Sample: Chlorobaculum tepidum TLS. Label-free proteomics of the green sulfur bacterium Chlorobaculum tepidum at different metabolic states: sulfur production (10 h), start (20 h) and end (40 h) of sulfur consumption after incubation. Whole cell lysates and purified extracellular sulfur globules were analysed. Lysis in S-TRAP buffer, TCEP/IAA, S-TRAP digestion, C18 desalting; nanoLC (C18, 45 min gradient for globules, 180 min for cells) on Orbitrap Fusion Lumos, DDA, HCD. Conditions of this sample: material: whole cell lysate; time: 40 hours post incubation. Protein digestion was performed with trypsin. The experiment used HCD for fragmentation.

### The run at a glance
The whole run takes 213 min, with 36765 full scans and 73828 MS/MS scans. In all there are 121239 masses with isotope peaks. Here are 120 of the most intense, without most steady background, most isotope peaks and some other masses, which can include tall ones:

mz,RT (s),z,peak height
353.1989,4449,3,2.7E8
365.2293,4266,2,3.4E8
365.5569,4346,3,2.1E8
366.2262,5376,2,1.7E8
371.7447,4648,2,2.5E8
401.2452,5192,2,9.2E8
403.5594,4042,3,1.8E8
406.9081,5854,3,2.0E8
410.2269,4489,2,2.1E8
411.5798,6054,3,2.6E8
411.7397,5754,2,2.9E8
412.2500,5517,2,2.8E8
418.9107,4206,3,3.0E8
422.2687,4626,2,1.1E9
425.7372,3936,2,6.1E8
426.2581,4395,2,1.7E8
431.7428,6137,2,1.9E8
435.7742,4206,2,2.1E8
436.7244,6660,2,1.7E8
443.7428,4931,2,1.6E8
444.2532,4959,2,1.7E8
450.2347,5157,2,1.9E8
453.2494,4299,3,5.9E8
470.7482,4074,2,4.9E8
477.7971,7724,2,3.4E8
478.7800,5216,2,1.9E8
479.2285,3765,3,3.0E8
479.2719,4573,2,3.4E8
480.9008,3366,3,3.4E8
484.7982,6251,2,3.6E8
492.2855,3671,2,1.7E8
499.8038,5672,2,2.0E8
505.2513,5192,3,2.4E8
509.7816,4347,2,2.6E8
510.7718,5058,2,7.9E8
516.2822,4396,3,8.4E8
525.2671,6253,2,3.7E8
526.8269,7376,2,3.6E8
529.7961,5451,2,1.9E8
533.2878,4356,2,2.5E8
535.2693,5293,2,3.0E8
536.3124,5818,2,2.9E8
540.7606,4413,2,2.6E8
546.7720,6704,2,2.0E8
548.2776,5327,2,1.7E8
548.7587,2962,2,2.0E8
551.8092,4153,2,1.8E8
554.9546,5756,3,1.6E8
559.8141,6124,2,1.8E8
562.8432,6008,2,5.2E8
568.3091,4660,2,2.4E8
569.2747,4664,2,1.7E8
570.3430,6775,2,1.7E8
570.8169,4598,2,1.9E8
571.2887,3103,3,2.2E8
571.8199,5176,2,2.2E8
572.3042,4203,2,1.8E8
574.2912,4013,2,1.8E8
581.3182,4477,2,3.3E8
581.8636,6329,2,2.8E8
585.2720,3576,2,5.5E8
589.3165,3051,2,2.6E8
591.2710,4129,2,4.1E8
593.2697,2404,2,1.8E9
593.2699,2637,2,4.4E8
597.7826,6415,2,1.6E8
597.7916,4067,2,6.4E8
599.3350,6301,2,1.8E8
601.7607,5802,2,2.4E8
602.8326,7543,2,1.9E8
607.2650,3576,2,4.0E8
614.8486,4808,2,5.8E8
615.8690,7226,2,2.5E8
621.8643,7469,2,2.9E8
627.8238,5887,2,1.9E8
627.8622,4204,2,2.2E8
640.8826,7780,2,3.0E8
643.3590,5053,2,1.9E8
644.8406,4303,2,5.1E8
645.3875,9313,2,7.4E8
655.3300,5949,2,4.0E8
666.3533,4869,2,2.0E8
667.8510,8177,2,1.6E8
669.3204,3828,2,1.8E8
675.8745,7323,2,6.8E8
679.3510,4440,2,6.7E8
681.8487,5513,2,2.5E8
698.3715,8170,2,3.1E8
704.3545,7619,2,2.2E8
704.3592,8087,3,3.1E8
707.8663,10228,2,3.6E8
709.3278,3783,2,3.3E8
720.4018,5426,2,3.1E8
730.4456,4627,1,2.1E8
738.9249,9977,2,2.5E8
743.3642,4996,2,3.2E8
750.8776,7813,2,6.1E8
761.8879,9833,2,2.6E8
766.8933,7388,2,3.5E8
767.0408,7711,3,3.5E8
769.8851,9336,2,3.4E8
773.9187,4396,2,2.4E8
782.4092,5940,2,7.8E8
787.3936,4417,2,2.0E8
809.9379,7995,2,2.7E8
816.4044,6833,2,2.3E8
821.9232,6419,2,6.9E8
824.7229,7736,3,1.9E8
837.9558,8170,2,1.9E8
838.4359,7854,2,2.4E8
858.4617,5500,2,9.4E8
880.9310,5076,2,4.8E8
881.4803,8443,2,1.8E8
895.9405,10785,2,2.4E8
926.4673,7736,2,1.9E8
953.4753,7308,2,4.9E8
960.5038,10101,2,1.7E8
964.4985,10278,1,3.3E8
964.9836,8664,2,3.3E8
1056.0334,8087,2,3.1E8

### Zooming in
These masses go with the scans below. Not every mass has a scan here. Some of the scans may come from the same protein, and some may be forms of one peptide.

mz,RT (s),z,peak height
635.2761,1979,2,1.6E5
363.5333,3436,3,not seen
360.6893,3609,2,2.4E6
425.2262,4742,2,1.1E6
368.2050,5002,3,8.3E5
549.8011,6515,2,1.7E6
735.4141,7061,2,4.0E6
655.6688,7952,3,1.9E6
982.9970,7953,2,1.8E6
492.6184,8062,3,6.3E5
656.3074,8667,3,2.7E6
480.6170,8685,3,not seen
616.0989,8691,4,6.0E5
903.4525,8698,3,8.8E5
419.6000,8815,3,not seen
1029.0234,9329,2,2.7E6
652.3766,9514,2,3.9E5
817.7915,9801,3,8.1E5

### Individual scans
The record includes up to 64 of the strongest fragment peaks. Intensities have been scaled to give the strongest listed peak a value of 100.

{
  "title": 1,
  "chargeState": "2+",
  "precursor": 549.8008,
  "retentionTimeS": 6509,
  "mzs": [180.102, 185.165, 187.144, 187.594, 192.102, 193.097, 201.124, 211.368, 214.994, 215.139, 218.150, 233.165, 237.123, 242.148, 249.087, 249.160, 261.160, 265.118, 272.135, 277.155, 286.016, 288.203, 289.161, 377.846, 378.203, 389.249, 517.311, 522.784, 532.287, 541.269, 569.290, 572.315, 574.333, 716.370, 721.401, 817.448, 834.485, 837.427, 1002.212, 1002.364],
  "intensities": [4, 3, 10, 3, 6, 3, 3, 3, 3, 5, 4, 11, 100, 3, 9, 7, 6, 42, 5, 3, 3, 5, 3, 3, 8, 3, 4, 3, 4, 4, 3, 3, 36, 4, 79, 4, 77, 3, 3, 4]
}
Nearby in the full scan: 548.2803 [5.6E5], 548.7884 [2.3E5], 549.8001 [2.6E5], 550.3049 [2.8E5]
Best match: TYLFGQTIR
Certainty: secure, 99%
Protein: ABC transporter, ATP-binding protein CydC (cydC, Q8KBG5)
Matched peaks:
288.20,y2
389.25,y3
517.31,y4
574.33,y5
721.40,y6
834.49,y7
265.12,b2
378.20,b3
237.12,a2
187.14,int(TI-CO)
215.14,int(TI)
233.17,int(LF-CO)
249.16,int(YL-CO)
261.16,int(LF)
277.16,int(YL)

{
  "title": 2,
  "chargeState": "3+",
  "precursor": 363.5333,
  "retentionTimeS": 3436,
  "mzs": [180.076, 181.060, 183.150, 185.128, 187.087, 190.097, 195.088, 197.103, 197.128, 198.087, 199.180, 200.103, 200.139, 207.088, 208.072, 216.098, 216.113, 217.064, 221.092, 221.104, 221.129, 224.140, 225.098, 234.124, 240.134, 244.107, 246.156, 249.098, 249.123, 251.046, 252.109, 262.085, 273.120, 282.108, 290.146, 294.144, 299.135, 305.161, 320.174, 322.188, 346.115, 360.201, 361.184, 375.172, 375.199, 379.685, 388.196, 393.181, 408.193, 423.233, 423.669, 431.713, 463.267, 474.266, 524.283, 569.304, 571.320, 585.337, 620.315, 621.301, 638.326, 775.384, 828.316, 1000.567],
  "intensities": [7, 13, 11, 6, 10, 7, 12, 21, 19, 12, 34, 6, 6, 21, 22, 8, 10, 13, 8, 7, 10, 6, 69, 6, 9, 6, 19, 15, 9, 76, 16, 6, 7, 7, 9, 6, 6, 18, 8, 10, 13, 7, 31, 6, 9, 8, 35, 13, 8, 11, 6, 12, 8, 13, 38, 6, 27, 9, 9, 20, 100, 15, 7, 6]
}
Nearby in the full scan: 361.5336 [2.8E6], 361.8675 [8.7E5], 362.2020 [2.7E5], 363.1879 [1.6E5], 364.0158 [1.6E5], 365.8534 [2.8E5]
Best match: LISHNTTFR
Certainty: secure, 99%
Protein: ABC transporter, ATP-binding protein CydC (cydC, Q8KBG5)
Matched peaks:
322.19,y2
423.23,y3
524.28,y4
638.33,y5
775.38,y6
388.20,y6^2
431.71,y7^2
305.16,y2-NH3
620.32,y5-H2O
621.30,y5-NH3
379.69,y6-NH3^2
375.20,b7-H2O^2
199.18,a2

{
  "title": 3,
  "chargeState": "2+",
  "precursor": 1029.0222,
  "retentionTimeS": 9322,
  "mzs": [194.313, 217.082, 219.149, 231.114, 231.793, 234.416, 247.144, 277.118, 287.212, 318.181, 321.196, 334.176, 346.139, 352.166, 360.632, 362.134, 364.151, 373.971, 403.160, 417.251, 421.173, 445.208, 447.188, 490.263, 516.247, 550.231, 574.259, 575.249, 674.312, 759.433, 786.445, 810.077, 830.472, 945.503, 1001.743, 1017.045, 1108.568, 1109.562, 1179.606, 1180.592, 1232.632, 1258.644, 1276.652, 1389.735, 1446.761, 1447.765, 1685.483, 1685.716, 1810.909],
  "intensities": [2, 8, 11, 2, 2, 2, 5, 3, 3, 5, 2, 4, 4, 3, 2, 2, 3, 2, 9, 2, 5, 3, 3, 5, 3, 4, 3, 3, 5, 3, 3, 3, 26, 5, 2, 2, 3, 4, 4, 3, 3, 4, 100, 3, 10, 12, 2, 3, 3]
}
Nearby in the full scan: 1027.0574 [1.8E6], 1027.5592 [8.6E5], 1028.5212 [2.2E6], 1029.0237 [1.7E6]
Best match: FVSEFGIPAYDAGVITVDR with an M+1 precursor
Certainty: probable, 90%
Protein: Aspartyl/glutamyl-tRNA(Asn/Gln) amidotransferase subunit B (gatB, Q8KAE8)
Matched peaks:
490.26,y4
759.43,y7
830.47,y8
945.50,y9
1108.57,y10
1179.61,y11
1276.65,y12
1389.74,y13
1446.76,y14
247.14,b2
334.18,b3
1258.64,y12-H2O
445.21,b4-H2O
219.15,a2
217.08,int(SE)
277.12,int(EF)
318.18,int(FGI)
346.14,int(SEF-H2O)
364.15,int(SEF)
421.17,int(SEFG)
447.19,int(PAYD)
575.25,int(PAYDAG)
1109.56,y10 13C
1447.77,y14 13C

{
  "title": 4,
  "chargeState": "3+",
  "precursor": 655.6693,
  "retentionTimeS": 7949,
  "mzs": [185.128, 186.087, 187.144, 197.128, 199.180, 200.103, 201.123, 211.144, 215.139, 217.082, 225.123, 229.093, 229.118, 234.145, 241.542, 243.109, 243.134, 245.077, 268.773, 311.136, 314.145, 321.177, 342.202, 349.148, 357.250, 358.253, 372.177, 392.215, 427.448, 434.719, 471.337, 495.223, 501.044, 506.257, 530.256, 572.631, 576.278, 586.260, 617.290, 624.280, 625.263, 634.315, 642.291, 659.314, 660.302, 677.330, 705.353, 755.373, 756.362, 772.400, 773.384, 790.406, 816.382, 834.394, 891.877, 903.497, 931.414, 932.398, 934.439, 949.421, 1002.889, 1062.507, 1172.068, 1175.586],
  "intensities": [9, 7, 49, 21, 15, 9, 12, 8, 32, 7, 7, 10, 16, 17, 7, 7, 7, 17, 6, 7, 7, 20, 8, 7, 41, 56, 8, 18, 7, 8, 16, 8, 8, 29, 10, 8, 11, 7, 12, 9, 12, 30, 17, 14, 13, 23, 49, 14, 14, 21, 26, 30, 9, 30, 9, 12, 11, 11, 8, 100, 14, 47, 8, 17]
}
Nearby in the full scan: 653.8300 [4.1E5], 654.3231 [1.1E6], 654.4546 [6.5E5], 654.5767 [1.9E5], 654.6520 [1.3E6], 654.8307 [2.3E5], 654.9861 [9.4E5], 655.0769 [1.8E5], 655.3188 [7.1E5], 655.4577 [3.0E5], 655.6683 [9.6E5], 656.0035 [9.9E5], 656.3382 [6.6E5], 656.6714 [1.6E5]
Best match: TLNNSFIILDEAQNASSK
Certainty: secure, 99%
Protein: PhoH-like protein (CT1259, Q8KCZ8)
Matched peaks:
234.15,y2
321.18,y3
392.22,y4
506.26,y5
634.32,y6
705.35,y7
834.39,y8
949.42,y9
1062.51,y10
1175.59,y11
215.14,b2
530.26,b5
677.33,b6
790.41,b7
903.50,b8
617.29,y6-NH3
816.38,y8-H2O
931.41,y9-H2O
932.40,y9-NH3
197.13,b2-H2O
659.31,b6-H2O
660.30,b6-NH3
772.40,b7-H2O
773.38,b7-NH3
187.14,a2
186.09,int(NA)
200.10,int(AQ)
201.12,int(LD-CO)
217.08,int(DE-CO)
229.09,int(NN)
229.12,int(LD)
243.11,int(QN)
245.08,int(DE)
314.15,int(AQN)
342.20,int(ILD)
349.15,int(NSF)

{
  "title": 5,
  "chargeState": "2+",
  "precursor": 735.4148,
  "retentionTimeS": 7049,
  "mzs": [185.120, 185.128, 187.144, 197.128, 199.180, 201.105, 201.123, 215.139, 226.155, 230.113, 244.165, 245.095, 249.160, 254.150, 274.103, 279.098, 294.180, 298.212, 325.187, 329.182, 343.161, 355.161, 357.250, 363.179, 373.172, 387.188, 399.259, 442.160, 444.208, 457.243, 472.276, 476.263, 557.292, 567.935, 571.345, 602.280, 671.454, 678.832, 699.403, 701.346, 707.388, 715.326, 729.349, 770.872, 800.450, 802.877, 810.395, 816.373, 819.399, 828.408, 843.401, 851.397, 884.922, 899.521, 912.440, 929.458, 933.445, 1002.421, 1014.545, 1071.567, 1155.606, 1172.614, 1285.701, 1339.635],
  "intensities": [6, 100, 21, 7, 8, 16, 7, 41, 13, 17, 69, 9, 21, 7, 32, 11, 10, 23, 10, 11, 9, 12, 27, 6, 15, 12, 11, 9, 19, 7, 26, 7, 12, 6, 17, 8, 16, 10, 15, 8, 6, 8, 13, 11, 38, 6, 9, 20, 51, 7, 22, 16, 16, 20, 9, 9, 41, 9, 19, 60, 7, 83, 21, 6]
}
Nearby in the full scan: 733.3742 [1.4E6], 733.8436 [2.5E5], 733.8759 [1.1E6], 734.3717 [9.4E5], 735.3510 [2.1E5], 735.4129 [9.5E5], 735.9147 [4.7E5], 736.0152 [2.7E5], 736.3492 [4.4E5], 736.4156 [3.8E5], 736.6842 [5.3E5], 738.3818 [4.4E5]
Best match: AIITGDVTQVDLPK
Certainty: secure, 99%
Protein: PhoH-like protein (CT1259, Q8KCZ8)
Matched peaks:
244.17,y2
357.25,y3
472.28,y4
571.35,y5
699.40,y6
800.45,y7
899.52,y8
1014.55,y9
1071.57,y10
1172.61,y11
1285.70,y12
185.13,b2
298.21,b3
399.26,b4
226.16,y2-H2O
187.14,int(IT-CO)
197.13,int(IT-H2O)
201.12,int(VT)
215.14,int(IT)
230.11,int(TQ)
274.10,int(TGD)
329.18,int(VTQ)
343.16,int(QVD)
373.17,int(TGDV)
387.19,int(ITGD)
444.21,int(DVTQ)

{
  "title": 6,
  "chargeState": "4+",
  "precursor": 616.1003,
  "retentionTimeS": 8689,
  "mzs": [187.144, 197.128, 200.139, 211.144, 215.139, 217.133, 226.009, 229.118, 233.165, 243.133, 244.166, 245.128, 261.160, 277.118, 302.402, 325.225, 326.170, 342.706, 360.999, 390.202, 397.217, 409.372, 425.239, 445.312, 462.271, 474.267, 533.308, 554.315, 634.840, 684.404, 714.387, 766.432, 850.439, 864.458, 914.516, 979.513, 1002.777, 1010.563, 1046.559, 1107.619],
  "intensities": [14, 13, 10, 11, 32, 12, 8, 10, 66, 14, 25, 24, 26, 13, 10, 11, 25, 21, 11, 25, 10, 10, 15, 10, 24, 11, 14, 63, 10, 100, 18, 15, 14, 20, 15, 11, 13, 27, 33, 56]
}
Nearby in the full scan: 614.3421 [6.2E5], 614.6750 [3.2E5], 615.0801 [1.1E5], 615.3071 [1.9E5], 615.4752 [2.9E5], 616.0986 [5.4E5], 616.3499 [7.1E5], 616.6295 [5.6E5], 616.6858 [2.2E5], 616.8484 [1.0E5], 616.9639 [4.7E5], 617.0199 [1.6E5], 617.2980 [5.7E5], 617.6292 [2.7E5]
Best match: LFEIIDAKPEVVPPAKPEPFPK
Certainty: probable, 90%
Protein: ABC transporter, ATP-binding protein CydC (cydC, Q8KBG5)
Matched peaks:
244.17,y2
714.39,y6
1010.56,y9
1107.62,y10
554.32,y10^2
766.43,y14^2
261.16,b2
390.20,b3
914.52,b17-NH3^2
233.17,a2
326.17,int(PEV)
425.24,int(PEVV)

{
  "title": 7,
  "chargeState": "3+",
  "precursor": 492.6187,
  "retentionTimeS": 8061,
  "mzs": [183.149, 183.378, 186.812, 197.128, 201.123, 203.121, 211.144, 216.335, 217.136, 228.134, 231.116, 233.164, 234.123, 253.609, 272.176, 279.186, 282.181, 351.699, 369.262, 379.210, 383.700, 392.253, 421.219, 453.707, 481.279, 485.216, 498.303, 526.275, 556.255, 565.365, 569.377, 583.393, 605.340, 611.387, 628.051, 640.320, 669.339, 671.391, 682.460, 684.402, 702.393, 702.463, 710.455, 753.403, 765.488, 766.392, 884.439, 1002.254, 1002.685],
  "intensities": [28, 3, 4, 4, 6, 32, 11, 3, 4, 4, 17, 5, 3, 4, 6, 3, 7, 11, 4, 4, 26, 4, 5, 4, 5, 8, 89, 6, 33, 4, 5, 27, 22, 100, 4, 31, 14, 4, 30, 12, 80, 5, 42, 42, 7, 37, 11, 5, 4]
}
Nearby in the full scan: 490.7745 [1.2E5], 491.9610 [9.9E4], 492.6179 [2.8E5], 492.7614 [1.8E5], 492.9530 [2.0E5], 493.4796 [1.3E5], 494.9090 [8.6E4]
Best match: RVIEIVPLAYM(+15.99)R
Certainty: secure, 99%
Protein: PhoH-like protein (CT1259, Q8KCZ8)
Matched peaks:
485.22,y3
556.26,y4
669.34,y5
766.39,y6
383.70,y6^2
369.26,b3
498.30,b4
611.39,b5
710.46,b6
421.22,y3-CH4SO
605.34,y5-CH4SO
702.39,y6-CH4SO
351.70,y6-CH4SO^2
481.28,b4-NH3
583.39,a5
682.46,a6
183.15,int(PL-CO)
197.13,int(VP)
211.14,int(PL)
282.18,int(PLA)
Likely co-fragmented peptide: VMINFFGR [z=2] - b2 231.12, y3 379.21, y4 526.28, y5 640.32, y6 753.40, y7 884.44

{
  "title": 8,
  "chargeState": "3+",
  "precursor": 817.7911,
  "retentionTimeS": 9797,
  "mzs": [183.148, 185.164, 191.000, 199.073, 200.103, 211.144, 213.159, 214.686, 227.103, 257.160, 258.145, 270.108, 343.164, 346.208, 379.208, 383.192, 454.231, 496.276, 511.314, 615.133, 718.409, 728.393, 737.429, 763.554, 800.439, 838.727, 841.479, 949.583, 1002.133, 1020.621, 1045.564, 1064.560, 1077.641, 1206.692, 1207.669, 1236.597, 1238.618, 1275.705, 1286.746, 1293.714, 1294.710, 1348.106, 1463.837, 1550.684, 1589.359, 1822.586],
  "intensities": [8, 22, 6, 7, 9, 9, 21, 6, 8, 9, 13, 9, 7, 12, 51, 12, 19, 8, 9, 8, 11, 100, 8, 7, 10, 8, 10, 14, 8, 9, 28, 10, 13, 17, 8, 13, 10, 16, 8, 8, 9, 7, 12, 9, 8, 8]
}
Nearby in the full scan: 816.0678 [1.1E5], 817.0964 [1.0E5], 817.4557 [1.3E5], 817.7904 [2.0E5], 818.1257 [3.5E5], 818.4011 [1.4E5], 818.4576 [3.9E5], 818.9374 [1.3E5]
Best match: IVLARPAVEAGESLGFLPGDLAQK
Certainty: probable, 90%
Protein: PhoH-like protein (CT1259, Q8KCZ8)
Matched peaks:
346.21,y3
728.39,y7
841.48,y8
1045.56,y10
213.16,b2
949.58,b9
1020.62,b10
1077.64,b11
1206.69,b12
1293.71,b13
257.16,y2-H2O
258.15,y2-NH3
1275.71,b13-H2O
185.16,a2
183.15,int(LP-CO)
200.10,int(AQ)
211.14,int(LP)
270.11,int(PGD)
383.19,int(LPGD)
454.23,int(PGDLA)
1294.71,b13 13C

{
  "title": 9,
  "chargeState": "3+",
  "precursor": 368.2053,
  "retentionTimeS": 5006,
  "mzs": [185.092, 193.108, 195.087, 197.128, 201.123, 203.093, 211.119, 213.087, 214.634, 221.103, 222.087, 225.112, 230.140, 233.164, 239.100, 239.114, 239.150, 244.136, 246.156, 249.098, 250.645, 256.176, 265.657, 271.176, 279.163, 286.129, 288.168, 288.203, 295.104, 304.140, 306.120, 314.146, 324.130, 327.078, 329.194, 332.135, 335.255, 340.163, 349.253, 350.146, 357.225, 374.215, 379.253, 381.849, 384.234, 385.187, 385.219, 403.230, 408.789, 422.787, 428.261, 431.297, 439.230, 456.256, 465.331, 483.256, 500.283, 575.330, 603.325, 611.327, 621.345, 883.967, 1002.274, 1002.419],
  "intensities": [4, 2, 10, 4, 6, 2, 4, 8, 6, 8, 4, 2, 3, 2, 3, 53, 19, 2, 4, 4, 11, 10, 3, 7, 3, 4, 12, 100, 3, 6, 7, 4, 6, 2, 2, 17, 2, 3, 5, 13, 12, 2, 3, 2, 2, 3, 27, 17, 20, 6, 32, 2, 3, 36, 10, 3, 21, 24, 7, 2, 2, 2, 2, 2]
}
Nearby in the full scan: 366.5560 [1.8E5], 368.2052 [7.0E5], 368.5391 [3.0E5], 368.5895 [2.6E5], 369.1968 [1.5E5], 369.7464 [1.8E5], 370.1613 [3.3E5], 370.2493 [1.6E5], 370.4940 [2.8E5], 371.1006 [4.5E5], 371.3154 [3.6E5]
Best match: VREAFPDIR
Certainty: secure, 99%
Protein: PhoH-like protein (CT1259, Q8KCZ8)
Matched peaks:
288.20,y2
403.23,y3
500.28,y4
250.65,y4^2
256.18,b2
385.22,b3
456.26,b4
603.33,b5
271.18,y2-NH3
483.26,y4-NH3
239.15,b2-NH3
439.23,b4-NH3
357.23,a3
428.26,a4
575.33,a5
185.09,int(PD-CO)
213.09,int(PD)

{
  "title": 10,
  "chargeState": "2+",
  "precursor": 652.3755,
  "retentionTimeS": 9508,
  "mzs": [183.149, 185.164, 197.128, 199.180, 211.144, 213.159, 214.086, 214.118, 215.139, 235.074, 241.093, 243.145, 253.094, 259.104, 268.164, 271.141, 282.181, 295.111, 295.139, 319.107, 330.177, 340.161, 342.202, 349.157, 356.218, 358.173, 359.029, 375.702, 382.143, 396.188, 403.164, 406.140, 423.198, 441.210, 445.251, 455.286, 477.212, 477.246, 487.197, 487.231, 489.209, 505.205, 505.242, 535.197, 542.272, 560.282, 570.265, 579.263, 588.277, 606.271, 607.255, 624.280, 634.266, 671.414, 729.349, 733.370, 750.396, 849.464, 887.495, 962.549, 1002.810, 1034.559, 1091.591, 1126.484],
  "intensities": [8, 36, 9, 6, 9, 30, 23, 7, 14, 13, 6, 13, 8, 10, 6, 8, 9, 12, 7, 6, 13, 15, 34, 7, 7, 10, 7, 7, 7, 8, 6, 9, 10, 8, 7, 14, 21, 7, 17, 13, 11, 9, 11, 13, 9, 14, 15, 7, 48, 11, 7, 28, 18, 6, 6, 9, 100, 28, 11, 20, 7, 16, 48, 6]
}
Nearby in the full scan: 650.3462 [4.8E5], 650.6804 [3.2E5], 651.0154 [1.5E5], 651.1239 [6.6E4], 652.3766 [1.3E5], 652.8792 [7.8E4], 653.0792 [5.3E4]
Best match: VIEIVPLAYMR
Certainty: probable, 90%
Protein: PhoH-like protein (CT1259, Q8KCZ8)
Matched peaks:
750.40,y6
375.70,y6^2
849.46,y7
962.55,y8
1091.59,y9
213.16,b2
342.20,b3
455.29,b4
733.37,y6-NH3
185.16,a2
282.18,int(PLA)
356.22,int(IEI)

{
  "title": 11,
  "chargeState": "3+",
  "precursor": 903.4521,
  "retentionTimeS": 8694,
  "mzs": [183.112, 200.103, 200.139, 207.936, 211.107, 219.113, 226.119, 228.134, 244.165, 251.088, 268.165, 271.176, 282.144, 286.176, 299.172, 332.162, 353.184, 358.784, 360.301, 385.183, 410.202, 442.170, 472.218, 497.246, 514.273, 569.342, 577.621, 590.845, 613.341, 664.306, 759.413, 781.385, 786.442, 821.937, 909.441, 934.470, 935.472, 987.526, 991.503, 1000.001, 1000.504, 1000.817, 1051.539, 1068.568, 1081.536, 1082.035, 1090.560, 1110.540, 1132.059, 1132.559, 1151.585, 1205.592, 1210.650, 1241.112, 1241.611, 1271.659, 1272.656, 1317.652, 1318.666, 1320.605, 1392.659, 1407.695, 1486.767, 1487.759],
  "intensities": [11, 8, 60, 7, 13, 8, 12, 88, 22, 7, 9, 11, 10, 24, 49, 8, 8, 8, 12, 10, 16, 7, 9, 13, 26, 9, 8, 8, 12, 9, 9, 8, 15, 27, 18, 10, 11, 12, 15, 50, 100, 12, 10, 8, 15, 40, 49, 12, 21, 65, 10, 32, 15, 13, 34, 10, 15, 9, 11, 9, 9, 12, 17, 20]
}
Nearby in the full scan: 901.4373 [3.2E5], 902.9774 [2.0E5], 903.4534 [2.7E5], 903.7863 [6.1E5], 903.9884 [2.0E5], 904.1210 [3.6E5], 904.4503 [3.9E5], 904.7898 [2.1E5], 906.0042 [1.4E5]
Best match: NLAFTYPGSDRPALDGVSFSVPQGGR
Certainty: secure, 99%
Protein: ABC transporter, ATP-binding protein CydC (cydC, Q8KBG5)
Matched peaks:
514.27,y5
613.34,y6
934.47,y9
1090.56,y11
1205.59,y12
1318.67,y13
1486.77,y15
821.94,y16^2
1000.00,y20^2
1081.54,y21^2
1132.06,y22^2
1241.11,y24^2
228.13,b2
299.17,b3
497.25,y5-NH3
211.11,b2-NH3
282.14,b3-NH3
200.14,a2
271.18,a3
219.11,int(AF)
226.12,int(PQ)
935.47,y9 13C
1000.50,y20^2 13C
1241.61,y24^2 13C
1487.76,y15 13C

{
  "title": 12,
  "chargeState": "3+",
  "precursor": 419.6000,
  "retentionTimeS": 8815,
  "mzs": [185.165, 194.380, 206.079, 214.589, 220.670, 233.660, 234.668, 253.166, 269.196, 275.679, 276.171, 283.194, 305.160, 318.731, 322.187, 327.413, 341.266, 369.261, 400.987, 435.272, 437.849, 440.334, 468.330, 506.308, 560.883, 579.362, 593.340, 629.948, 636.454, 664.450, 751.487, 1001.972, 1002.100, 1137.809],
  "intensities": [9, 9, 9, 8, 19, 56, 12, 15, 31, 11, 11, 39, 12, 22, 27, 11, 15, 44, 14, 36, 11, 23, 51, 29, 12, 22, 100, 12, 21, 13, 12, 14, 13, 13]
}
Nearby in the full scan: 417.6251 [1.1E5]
Best match: VLRVPVSALFR
Certainty: secure, 99%
Protein: YknX-like C-terminal permuted SH3-like domain-containing protein (CT1221, Q8KD34)
Matched peaks:
322.19,y2
435.27,y3
506.31,y4
593.34,y5
579.36,y10^2
369.26,b3
468.33,b4
234.67,b4^2
283.19,b5^2
664.45,b6
751.49,b7
305.16,y2-NH3
185.17,a2
341.27,a3
440.33,a4
636.45,a6

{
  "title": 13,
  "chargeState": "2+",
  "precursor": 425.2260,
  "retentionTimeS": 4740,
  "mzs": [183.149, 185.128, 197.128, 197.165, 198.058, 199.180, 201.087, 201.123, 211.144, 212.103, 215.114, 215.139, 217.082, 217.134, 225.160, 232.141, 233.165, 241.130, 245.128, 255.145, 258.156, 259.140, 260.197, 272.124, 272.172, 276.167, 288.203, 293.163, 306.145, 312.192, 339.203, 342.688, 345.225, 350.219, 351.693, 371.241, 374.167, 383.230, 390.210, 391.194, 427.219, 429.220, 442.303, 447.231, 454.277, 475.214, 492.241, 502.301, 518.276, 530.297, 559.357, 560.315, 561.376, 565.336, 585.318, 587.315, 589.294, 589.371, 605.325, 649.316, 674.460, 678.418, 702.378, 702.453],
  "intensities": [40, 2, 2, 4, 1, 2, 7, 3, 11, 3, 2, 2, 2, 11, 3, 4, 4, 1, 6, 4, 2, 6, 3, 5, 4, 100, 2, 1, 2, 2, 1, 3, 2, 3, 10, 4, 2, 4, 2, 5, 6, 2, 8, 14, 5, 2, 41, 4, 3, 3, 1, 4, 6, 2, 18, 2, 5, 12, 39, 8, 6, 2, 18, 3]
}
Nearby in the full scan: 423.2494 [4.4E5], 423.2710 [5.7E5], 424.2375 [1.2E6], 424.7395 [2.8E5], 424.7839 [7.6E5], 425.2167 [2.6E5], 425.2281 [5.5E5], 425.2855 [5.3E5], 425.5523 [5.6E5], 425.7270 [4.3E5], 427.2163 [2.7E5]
Best match: not identified

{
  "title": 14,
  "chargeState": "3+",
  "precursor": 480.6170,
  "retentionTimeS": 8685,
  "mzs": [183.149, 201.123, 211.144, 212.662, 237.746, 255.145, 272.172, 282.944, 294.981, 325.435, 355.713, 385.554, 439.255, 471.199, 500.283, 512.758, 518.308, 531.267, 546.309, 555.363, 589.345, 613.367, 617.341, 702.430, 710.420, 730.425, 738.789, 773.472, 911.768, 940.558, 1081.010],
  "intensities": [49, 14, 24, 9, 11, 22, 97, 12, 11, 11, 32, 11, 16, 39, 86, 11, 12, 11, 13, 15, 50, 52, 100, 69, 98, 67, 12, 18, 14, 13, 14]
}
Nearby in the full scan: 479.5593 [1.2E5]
Best match: LREFALPLVEPR
Certainty: secure, 99%
Protein: Methylated-DNA--protein-cysteine methyltransferase (ogt, Q8KCW8)
Matched peaks:
272.17,y2
500.28,y4
613.37,y5
710.42,y6
355.71,y6^2
546.31,b4
617.34,b5
730.43,b6
940.56,b8
255.15,y2-NH3
518.31,a4
589.35,a5
702.43,a6
183.15,int(LP-CO)
211.14,int(LP)
439.26,int(PLVE)

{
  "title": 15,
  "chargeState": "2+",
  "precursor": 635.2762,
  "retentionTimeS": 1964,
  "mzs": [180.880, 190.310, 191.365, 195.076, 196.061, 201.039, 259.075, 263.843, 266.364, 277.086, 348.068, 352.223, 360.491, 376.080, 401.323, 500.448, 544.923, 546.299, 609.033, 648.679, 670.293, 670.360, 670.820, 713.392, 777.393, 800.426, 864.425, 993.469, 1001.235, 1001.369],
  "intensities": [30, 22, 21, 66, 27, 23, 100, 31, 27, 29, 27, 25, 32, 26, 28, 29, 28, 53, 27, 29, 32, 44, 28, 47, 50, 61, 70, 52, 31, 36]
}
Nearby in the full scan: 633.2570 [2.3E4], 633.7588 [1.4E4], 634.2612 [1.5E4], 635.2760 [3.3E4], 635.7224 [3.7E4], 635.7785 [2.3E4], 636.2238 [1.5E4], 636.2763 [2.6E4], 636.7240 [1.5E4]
Best match: EM(+15.99)ESGLM(+15.99)NAQK
Certainty: probable, 90%
Protein: PhoH-like protein (CT1259, Q8KCZ8)
Matched peaks:
777.39,y7
864.43,y8
993.47,y9
277.09,b2
713.39,y7-CH4SO
800.43,y8-CH4SO
259.08,b2-H2O

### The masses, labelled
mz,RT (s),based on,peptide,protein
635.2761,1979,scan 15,EM(+15.99)ESGLM(+15.99)NAQK,PhoH-like protein (Q8KCZ8)
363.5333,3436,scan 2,LISHNTTFR,cydC
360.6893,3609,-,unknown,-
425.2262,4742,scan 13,unknown,-
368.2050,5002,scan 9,VREAFPDIR,PhoH-like protein (Q8KCZ8)
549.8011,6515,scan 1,TYLFGQTIR,cydC
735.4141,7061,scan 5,AIITGDVTQVDLPK,PhoH-like protein (Q8KCZ8)
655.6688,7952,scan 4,TLNNSFIILDEAQNASSK,PhoH-like protein (Q8KCZ8)
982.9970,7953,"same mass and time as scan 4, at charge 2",TLNNSFIILDEAQNASSK,PhoH-like protein (Q8KCZ8)
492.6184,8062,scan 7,RVIEIVPLAYM(+15.99)R,PhoH-like protein (Q8KCZ8)
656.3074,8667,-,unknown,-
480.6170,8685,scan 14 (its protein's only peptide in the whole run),LREFALPLVEPR,ogt (rests on one peptide)
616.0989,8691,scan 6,LFEIIDAKPEVVPPAKPEPFPK,cydC
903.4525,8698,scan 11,NLAFTYPGSDRPALDGVSFSVPQGGR,cydC
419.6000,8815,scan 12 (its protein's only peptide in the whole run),VLRVPVSALFR,YknX-like C-terminal permuted SH3-like domain-containing protein (Q8KD34) (rests on one peptide)
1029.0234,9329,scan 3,FVSEFGIPAYDAGVITVDR with an M+1 precursor,gatB
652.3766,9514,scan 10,VIEIVPLAYMR,PhoH-like protein (Q8KCZ8)
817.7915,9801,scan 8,IVLARPAVEAGESLGFLPGDLAQK,PhoH-like protein (Q8KCZ8)

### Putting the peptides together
- Scans 1, 2, 6 and 11: 4 peptides of ABC transporter, ATP-binding protein CydC (cydC, Q8KBG5). These scans cover residues 78-86, 310-331, 339-364 and 419-427 of its 572 residues.
- Scans 4, 5, 7, 8, 9, 10 and 15: 7 peptides of PhoH-like protein (CT1259, Q8KCZ8). These scans cover residues 27-35, 160-183, 211-222, 225-242 and 257-281 of its 329 residues.